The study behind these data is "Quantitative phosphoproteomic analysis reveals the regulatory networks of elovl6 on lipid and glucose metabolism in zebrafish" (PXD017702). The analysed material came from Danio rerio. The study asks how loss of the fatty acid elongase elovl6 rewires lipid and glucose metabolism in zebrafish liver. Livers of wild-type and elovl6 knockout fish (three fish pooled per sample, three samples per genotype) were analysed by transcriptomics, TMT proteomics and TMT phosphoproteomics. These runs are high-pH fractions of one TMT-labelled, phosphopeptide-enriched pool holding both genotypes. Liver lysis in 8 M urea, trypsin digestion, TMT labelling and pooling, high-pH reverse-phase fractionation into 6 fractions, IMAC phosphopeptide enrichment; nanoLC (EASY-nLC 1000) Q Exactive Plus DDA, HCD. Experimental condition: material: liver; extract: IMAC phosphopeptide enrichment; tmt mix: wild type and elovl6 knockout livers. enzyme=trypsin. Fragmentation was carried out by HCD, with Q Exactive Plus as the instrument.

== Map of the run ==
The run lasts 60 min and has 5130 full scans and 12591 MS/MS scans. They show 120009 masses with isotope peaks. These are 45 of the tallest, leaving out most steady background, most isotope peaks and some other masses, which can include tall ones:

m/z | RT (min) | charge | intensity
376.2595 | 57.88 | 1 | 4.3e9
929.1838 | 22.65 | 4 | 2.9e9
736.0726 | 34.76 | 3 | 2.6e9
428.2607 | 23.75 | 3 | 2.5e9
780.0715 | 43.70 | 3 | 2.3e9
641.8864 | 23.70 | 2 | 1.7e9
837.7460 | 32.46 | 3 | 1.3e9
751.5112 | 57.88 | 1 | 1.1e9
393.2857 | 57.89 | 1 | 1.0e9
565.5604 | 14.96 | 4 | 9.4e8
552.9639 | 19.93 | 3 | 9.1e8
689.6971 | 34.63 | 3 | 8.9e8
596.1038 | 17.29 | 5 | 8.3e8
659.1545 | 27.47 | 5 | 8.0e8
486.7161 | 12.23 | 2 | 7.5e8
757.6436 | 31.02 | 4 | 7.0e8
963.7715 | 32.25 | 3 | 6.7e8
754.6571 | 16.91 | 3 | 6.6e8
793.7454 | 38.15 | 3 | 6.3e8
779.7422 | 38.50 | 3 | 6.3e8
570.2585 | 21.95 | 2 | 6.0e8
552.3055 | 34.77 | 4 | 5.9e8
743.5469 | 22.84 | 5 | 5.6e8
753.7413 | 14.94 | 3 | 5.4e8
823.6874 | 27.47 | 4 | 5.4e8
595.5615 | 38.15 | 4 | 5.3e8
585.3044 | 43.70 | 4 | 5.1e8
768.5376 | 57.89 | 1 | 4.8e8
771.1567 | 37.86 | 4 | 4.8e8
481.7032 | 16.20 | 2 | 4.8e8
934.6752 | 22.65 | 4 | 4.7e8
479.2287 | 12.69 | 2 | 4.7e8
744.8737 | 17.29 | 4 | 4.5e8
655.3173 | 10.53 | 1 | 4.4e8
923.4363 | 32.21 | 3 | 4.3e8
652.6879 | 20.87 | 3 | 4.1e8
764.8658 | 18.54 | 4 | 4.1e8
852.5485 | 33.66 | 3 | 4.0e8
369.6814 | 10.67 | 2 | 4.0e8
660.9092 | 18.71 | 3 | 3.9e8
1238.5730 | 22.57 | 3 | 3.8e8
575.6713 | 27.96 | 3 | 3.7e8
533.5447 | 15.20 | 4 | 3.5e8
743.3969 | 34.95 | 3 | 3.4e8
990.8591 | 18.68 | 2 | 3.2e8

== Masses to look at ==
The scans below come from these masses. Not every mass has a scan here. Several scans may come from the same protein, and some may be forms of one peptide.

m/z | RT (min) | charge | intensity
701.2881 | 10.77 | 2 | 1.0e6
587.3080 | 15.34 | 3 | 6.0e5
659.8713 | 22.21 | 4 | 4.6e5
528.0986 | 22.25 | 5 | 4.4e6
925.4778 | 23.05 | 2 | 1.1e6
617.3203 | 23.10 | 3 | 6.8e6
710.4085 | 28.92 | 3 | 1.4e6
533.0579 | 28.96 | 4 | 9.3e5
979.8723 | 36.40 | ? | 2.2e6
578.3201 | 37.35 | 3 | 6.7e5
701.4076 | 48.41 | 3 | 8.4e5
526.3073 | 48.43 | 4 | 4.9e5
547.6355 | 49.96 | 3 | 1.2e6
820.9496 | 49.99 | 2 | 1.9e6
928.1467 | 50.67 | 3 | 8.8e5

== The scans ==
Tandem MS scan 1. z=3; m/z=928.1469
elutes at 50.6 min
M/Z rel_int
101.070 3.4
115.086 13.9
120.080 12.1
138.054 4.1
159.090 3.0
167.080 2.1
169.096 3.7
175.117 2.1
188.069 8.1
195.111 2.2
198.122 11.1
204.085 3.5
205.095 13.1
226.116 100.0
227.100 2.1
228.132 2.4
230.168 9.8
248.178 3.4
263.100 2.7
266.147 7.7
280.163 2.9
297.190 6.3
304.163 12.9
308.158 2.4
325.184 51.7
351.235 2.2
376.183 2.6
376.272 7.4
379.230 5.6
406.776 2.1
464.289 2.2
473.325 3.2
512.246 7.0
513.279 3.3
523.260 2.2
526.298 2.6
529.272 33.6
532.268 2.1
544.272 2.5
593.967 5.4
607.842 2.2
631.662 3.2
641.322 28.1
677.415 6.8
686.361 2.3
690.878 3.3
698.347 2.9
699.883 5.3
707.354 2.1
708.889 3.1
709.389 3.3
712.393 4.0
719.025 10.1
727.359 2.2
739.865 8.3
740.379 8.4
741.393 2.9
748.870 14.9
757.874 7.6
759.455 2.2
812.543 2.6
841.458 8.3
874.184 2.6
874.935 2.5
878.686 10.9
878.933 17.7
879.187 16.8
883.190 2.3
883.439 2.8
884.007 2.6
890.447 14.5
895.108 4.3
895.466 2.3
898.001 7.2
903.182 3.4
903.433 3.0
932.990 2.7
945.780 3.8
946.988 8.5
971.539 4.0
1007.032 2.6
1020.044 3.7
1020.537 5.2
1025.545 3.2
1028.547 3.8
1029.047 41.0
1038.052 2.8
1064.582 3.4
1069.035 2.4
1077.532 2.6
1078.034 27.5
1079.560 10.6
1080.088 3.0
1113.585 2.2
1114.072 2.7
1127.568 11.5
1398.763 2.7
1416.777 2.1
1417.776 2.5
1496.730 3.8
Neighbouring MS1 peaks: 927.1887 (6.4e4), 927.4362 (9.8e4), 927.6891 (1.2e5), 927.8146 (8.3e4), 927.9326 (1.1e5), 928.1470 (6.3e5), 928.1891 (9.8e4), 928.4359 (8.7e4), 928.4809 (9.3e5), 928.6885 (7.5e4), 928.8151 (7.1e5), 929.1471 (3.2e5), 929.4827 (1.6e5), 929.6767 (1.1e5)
ID: [TMT6plex]-RK[TMT6plex]S[Phospho]DASETTPPALFDVPQVW
ID confidence: high, 99%
Annotated peaks:
- Imm-Q, 101.07
- Imm-F, 120.08
- Imm-W, 159.09
- y1, 205.10
- cleaved tag, 230.17
- int(PPA), 266.15
- y2, 304.16
- int(VPQ), 325.18
- int(LFD), 376.18
- int(PPAL), 379.23
- b3-H3PO4^2, 406.78
- b4-H3PO4^2, 464.29
- y4-NH3, 512.25
- b4^2, 513.28
- int(PPALF), 526.30
- y4, 529.27
- int(PALFD), 544.27
- b7-H3PO4^2, 607.84
- int(PPALFD), 641.32
- b8-H2O^2, 698.35
- b8^2, 707.35
- b9-H3PO4^2, 708.89
- b9-H3PO4^2 13C, 709.39
- b9-H2O^2, 748.87
- b9^2, 757.87
- b3-H3PO4, 812.54
- b12-H3PO4^2, 841.46
- b13-H3PO4^2, 898.00
- b13^2, 946.99
- b14-H3PO4^2, 971.54
- b4, 1025.55
- b15-H3PO4^2, 1029.05
- b15-H2O^2, 1069.04
- b15^2, 1078.03
- b5-NH3, 1079.56
- b16^2, 1127.57
- b9-H3PO4, 1416.78
- b9-H3PO4 13C, 1417.78
- b9-H2O, 1496.73

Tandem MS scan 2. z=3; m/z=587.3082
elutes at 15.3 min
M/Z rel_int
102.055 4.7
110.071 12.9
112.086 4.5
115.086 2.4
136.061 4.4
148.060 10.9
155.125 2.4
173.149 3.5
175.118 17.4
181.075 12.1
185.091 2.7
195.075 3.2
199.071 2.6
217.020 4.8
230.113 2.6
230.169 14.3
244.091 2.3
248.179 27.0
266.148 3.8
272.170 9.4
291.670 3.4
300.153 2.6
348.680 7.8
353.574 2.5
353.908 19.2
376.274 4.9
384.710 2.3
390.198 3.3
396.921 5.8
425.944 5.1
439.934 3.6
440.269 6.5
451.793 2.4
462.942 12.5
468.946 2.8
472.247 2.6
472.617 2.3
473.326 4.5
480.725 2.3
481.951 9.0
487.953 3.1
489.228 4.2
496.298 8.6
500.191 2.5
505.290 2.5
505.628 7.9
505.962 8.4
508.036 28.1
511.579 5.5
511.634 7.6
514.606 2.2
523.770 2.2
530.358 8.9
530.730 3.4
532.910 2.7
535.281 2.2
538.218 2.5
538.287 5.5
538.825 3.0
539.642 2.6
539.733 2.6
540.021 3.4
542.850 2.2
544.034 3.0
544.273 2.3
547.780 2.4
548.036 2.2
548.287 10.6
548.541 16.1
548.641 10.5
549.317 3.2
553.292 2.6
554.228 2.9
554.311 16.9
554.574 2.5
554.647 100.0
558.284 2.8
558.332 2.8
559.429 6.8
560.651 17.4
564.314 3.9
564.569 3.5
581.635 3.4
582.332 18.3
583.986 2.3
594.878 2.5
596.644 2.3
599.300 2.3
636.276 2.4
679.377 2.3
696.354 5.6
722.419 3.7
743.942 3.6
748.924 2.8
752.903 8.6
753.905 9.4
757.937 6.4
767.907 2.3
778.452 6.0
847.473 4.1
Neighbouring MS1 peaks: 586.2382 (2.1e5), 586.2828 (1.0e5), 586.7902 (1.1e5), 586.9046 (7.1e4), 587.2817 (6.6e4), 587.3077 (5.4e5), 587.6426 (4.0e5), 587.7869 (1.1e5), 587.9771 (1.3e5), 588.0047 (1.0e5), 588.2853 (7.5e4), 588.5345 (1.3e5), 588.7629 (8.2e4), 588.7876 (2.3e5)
ID: none found

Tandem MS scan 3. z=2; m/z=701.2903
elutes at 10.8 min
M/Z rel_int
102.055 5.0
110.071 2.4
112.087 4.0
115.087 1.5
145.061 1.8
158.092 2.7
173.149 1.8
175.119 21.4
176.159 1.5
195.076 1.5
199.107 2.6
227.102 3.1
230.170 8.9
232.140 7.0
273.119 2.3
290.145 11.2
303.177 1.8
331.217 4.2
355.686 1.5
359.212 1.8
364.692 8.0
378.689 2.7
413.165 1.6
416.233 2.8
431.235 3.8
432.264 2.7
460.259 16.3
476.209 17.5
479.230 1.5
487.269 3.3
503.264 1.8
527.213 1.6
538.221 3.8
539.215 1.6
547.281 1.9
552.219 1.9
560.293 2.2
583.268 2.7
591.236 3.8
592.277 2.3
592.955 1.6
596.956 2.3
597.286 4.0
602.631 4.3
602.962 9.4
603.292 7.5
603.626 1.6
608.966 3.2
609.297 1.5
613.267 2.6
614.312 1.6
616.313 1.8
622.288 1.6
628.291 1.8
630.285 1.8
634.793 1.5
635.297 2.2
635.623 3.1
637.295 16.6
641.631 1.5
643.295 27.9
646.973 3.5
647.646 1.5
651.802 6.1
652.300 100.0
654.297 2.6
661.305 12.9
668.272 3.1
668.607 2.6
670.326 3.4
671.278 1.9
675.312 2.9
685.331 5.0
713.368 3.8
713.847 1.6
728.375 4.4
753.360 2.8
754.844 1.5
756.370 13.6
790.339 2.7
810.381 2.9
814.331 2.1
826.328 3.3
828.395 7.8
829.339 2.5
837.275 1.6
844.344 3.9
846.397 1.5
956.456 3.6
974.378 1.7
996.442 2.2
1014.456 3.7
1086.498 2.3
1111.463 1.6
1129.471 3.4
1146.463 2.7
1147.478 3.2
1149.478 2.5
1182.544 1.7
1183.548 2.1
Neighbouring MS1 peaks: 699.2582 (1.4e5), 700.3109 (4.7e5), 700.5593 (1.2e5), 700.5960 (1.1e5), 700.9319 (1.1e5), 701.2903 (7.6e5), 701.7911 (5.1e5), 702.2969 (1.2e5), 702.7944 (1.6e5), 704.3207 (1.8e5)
ID: [TMT6plex]-TEPSS[Phospho]DGEDR
ID confidence: low, 55%
Other candidates: [TMT6plex]-TEPS[Phospho]SDGEDR (low, 45%)
These differ only in where the modification sits.
Annotated peaks (top candidate):
- Imm-E, 102.06
- Imm-R-NH3, 112.09
- y1-NH3, 158.09
- y1, 175.12
- int(EP-CO), 199.11
- int(EP), 227.10
- cleaved tag, 230.17
- y2-NH3, 273.12
- y2, 290.15
- b1, 331.22
- a2, 432.26
- b2, 460.26
- y4, 476.21
- y5, 591.24
- p-H3PO4^2, 652.30
- b5-H3PO4, 713.37
- b6-H3PO4, 828.40
- y8-H3PO4, 844.34
- b8-H3PO4, 1014.46

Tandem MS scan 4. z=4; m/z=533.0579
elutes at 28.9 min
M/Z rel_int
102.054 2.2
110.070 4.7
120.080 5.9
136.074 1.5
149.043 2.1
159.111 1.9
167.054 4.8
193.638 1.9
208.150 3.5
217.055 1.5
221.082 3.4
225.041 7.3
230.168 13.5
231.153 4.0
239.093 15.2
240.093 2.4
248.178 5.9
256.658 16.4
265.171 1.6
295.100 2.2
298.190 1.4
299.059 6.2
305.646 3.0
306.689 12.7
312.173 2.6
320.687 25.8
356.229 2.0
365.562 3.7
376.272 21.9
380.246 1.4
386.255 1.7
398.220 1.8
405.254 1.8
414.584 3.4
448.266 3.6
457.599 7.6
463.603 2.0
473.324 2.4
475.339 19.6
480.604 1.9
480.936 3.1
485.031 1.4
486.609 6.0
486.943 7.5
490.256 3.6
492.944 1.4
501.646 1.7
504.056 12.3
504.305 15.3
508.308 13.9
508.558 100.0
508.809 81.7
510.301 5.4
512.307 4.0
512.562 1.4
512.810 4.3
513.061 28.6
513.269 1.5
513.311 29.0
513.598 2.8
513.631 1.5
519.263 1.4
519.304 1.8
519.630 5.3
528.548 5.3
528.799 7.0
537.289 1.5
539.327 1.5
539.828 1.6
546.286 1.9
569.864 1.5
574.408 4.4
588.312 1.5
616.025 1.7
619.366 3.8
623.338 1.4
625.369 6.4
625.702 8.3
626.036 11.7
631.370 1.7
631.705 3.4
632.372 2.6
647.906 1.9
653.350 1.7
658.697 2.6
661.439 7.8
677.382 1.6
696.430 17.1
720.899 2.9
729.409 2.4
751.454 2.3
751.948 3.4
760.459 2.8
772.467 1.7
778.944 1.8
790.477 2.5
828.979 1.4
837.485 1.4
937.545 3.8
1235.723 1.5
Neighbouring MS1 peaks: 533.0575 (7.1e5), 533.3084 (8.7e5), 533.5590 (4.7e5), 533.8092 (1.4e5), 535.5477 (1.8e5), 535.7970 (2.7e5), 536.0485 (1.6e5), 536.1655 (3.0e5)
ID: [TMT6plex]-RGS[Phospho]QPK[TMT6plex]FESVVK[TMT6plex]
ID confidence: high, 99%
Annotated peaks:
- Imm-E, 102.05
- Imm-F, 120.08
- b1^2, 193.64
- cleaved tag, 230.17
- b3-H3PO4^2, 256.66
- b3^2, 305.65
- b4-H3PO4^2, 320.69
- y1, 376.27
- b6^3, 398.22
- y2, 475.34
- b8^3, 490.26
- p-H3PO4^4, 508.56
- p-H3PO4^4 13C, 508.81
- b3-H3PO4, 512.31
- b9^3, 519.26
- p-H2O^4, 528.55
- p-NH3^4, 528.80
- y3, 574.41
- b6-NH3^2, 588.31
- y7^2, 647.91
- y4, 661.44
- y8^2, 696.43
- b9-H3PO4^2, 729.41
- y9-H2O^2, 751.45
- y9-NH3^2, 751.95
- y9^2, 760.46
- y5-H2O, 772.47
- b10-H3PO4^2, 778.94
- y5, 790.48
- y6, 937.55

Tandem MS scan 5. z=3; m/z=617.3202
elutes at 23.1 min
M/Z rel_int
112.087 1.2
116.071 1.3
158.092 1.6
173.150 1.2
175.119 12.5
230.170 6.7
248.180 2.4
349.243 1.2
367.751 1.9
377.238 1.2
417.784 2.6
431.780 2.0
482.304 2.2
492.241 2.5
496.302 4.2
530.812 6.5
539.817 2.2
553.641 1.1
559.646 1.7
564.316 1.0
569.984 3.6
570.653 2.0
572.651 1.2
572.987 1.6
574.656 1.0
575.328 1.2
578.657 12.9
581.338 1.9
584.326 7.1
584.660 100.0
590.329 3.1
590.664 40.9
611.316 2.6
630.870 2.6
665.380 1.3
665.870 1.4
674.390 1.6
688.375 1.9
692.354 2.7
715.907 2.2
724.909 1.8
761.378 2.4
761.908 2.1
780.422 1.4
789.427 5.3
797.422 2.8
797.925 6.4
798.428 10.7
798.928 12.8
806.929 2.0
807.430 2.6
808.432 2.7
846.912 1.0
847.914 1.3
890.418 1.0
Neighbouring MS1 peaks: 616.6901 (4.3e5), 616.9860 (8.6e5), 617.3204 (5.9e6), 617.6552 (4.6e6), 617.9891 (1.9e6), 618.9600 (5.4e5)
ID: [TMT6plex]-FK[TMT6plex]QES[Phospho]TVSTER
ID confidence: fairly high, 95%
Annotated peaks:
- Imm-R-NH3, 112.09
- y1-NH3, 158.09
- y1, 175.12
- cleaved tag, 230.17
- a1, 349.24
- b2^2, 367.75
- b1, 377.24
- b3^2, 431.78
- y4, 492.24
- b4^2, 496.30
- b5-H3PO4^2, 530.81
- b6-H3PO4^2, 581.34
- p-H3PO4^3, 584.66
- p-H2O^3, 611.32
- b7-H3PO4^2, 630.87
- b8-H3PO4^2, 674.39
- y10-H3PO4^2, 688.38
- y6, 692.35
- b9-H3PO4^2, 724.91
- y7-H3PO4, 761.38
- b10-H3PO4^2, 789.43
- y8-H3PO4, 890.42

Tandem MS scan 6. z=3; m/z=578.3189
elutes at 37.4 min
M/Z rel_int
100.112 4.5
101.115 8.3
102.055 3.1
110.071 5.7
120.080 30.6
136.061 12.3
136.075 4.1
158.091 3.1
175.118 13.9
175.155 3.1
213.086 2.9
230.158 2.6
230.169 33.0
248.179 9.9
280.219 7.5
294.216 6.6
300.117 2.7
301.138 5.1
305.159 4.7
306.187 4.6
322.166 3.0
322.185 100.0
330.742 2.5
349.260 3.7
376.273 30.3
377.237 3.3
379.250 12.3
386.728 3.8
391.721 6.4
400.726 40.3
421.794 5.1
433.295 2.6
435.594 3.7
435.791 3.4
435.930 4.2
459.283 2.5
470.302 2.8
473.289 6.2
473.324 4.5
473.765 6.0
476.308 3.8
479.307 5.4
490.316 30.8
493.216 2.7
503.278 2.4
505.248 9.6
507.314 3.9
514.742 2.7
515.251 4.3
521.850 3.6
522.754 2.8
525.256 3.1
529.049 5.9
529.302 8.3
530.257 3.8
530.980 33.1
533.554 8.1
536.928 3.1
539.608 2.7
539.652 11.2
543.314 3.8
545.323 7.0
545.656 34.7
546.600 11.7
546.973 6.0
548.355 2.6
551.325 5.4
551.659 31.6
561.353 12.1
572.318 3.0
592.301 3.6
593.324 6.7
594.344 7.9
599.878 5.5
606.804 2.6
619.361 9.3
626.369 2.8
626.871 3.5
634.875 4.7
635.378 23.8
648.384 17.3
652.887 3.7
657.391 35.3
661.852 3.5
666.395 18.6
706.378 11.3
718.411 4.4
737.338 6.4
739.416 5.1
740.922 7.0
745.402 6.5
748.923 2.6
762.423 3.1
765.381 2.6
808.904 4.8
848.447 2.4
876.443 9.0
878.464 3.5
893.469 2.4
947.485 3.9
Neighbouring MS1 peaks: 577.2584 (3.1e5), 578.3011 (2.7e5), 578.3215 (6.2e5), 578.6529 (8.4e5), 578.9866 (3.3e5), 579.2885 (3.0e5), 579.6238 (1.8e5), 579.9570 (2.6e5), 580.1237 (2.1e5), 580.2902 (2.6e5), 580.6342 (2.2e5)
ID: [TMT6plex]-K[TMT6plex]TS[Phospho]LSLQDFR
ID confidence: fairly high, 90%
Other candidates: [TMT6plex]-K[TMT6plex]T[Phospho]SLSLQDFR (very low, 5%)
These differ only in where the modification sits.
Annotated peaks (top candidate):
- Imm-F, 120.08
- y1-NH3, 158.09
- y1, 175.12
- cleaved tag, 230.17
- b1^2, 294.22
- y2-NH3, 305.16
- y2, 322.19
- b3-H3PO4^2, 379.25
- b4-H3PO4^2, 435.79
- b5-H3PO4^2, 479.31
- p-H3PO4^3, 545.66
- b7-H3PO4^2, 599.88
- b8-H3PO4^2, 657.39
- b8^2, 706.38
- y6, 765.38
- y7, 878.46
- y8-H3PO4, 947.49

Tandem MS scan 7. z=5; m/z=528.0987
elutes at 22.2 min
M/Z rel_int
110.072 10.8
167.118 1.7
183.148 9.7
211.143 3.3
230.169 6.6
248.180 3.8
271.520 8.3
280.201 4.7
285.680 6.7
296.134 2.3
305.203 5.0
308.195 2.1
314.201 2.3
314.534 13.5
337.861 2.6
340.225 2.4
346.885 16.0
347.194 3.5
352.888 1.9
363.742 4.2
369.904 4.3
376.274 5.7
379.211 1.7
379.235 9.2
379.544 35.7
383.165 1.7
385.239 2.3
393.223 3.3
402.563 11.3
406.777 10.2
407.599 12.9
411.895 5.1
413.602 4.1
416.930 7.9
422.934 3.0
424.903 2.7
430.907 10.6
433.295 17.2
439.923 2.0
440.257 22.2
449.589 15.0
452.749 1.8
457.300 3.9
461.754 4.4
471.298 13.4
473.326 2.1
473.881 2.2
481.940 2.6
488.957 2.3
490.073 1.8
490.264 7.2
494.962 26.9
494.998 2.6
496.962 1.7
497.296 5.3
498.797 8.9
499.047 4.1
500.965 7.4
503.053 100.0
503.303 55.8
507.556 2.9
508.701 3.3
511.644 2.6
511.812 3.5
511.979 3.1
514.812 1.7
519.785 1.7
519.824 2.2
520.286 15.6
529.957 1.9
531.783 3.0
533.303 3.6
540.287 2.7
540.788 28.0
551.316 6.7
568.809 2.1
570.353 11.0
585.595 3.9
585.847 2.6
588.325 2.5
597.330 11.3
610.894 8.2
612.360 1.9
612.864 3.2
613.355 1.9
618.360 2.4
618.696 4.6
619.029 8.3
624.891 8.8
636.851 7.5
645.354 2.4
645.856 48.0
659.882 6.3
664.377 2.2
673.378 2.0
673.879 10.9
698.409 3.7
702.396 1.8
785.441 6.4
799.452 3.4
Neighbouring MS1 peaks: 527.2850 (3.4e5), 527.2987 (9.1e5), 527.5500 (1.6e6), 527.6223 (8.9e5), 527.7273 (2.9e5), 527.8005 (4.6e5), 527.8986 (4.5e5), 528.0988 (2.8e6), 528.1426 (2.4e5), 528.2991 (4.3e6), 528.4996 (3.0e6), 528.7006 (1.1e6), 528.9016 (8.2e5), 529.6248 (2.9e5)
ID: [TMT6plex]-RK[TMT6plex]S[Phospho]EPPLPLTGHSQHGK[TMT6plex]
ID confidence: high, 99%
Annotated peaks:
- Imm-H, 110.07
- int(PL-CO), 183.15
- int(PL), 211.14
- cleaved tag, 230.17
- y3^2, 285.68
- int(TGH), 296.13
- int(PPL), 308.20
- b4^3, 347.19
- y1, 376.27
- b5^3, 379.54
- int(TGHS), 383.17
- y5^2, 393.22
- b3-H3PO4^2, 406.78
- b6^3, 411.90
- y10^3, 430.91
- y2, 433.30
- b7^3, 449.59
- y6-H2O^2, 452.75
- y6^2, 461.75
- b4-H3PO4^2, 471.30
- b8^3, 481.94
- y7^2, 490.26
- b5-H3PO4^2, 519.82
- b4^2, 520.29
- y8-H2O^2, 531.78
- y13^3, 533.30
- y8^2, 540.79
- b5^2, 568.81
- y3, 570.35
- y9-H2O^2, 588.33
- y9^2, 597.33
- b7-H3PO4^2, 624.89
- y10-H2O^2, 636.85
- y10^2, 645.86
- b7^2, 673.88
- y4, 698.41
- y11^2, 702.40
- y5, 785.44
- y13^2, 799.45

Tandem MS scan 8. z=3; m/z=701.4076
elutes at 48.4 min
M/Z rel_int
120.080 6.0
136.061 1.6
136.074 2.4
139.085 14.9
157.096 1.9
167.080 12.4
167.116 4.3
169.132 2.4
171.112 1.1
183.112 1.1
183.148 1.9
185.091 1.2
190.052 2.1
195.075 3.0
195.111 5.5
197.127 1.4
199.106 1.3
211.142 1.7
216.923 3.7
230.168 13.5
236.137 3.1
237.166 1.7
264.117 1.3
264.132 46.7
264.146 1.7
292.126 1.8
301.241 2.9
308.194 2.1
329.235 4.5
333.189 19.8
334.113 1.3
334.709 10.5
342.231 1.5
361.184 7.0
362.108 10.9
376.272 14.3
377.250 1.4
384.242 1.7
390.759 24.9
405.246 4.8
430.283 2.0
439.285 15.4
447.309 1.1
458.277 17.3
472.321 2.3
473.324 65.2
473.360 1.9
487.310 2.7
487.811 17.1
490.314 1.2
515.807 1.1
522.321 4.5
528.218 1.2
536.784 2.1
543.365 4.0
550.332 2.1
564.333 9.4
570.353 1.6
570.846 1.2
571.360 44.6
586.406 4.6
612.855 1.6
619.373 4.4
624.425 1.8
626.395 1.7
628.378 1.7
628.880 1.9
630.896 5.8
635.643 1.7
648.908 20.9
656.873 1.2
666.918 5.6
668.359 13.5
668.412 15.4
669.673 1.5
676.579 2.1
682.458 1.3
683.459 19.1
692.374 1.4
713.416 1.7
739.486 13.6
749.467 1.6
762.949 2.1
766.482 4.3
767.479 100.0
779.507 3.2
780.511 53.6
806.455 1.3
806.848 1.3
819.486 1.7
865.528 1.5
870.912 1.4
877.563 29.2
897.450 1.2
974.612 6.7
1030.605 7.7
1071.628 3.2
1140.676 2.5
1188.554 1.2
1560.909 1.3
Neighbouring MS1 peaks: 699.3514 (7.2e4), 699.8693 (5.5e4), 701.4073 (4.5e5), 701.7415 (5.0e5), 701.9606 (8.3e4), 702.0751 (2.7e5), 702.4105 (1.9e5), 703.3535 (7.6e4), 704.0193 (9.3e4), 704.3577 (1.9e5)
ID: [TMT6plex]-VEIPVPPS[Phospho]PPPPIPK[TMT6plex]
ID confidence: high, 99%
Annotated peaks:
- int(PP-CO), 167.12
- int(PV-CO), 169.13
- int(IP-CO), 183.15
- int(PP), 195.11
- int(PV), 197.13
- int(IP), 211.14
- cleaved tag, 230.17
- y2^2, 237.17
- a1, 301.24
- int(PPI), 308.19
- b1, 329.24
- y4^2, 342.23
- int(PPS[Phospho]), 362.11
- y1, 376.27
- y5^2, 390.76
- int(PPPI), 405.25
- a2, 430.28
- y6^2, 439.29
- b2, 458.28
- y2, 473.32
- y7^2, 487.81
- y8-H3PO4^2, 522.32
- a3, 543.37
- y9-H3PO4^2, 570.85
- b3, 571.36
- y3, 586.41
- y10-H3PO4^2, 619.37
- y10^2, 668.36
- b4, 668.41
- y4, 683.46
- a5, 739.49
- b5-H2O, 749.47
- b5, 767.48
- y5, 780.51
- y6, 877.56
- y7, 974.61
- b8-H3PO4, 1030.61

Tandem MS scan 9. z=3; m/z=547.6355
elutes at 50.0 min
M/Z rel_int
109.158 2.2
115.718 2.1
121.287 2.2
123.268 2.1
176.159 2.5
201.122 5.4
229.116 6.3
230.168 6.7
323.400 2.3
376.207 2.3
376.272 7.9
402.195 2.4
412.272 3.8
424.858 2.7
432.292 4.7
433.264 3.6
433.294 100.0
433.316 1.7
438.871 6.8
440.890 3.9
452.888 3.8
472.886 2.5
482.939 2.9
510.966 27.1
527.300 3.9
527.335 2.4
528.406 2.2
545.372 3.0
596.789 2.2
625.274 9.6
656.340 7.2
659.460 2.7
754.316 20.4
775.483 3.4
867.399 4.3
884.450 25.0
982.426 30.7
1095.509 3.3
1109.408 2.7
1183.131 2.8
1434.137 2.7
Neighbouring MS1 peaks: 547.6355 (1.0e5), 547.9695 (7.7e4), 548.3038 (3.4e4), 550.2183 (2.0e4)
ID: [TMT6plex]-S[Phospho]LDELDLLGK[TMT6plex]
ID confidence: high, 99%
Annotated peaks:
- int(LD-CO), 201.12
- int(LD), 229.12
- cleaved tag, 230.17
- y1, 376.27
- b2-H3PO4, 412.27
- y2, 433.29
- b3-H3PO4, 527.30
- b3, 625.27
- b4-H3PO4, 656.34
- y4, 659.46
- b4, 754.32
- b5, 867.40
- b6-H3PO4, 884.45
- b6, 982.43
- b7, 1095.51

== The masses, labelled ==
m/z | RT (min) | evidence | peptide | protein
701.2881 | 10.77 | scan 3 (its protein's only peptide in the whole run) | [TMT6plex]-TEPSS[Phospho]DGEDR (site uncertain) | kdm2bb (rests on one peptide)
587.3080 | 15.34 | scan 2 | no label | -
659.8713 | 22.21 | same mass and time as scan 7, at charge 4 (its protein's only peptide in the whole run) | [TMT6plex]-RK[TMT6plex]S[Phospho]EPPLPLTGHSQHGK[TMT6plex] | mical1 (rests on one peptide)
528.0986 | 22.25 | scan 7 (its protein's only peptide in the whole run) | [TMT6plex]-RK[TMT6plex]S[Phospho]EPPLPLTGHSQHGK[TMT6plex] | mical1 (rests on one peptide)
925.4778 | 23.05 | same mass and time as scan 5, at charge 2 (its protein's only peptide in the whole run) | [TMT6plex]-FK[TMT6plex]QES[Phospho]TVSTER | pnn (rests on one peptide)
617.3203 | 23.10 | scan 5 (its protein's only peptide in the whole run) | [TMT6plex]-FK[TMT6plex]QES[Phospho]TVSTER | pnn (rests on one peptide)
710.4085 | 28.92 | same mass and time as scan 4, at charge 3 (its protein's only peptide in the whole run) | [TMT6plex]-RGS[Phospho]QPK[TMT6plex]FESVVK[TMT6plex] | tgs1 (rests on one peptide)
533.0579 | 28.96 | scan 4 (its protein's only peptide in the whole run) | [TMT6plex]-RGS[Phospho]QPK[TMT6plex]FESVVK[TMT6plex] | tgs1 (rests on one peptide)
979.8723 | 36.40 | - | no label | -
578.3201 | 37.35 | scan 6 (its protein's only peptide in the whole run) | [TMT6plex]-K[TMT6plex]TS[Phospho]LSLQDFR (site uncertain) | pkn1a (rests on one peptide)
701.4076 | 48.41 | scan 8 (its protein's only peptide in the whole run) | [TMT6plex]-VEIPVPPS[Phospho]PPPPIPK[TMT6plex] | arhgap21b (rests on one peptide)
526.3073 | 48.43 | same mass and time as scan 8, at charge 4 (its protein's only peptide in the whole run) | [TMT6plex]-VEIPVPPS[Phospho]PPPPIPK[TMT6plex] | arhgap21b (rests on one peptide)
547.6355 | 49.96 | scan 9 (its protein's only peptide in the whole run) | [TMT6plex]-S[Phospho]LDELDLLGK[TMT6plex] | gga1 (rests on one peptide)
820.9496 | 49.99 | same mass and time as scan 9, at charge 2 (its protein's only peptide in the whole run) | [TMT6plex]-S[Phospho]LDELDLLGK[TMT6plex] | gga1 (rests on one peptide)
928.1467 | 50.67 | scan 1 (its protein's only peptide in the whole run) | [TMT6plex]-RK[TMT6plex]S[Phospho]DASETTPPALFDVPQVW | parn (rests on one peptide)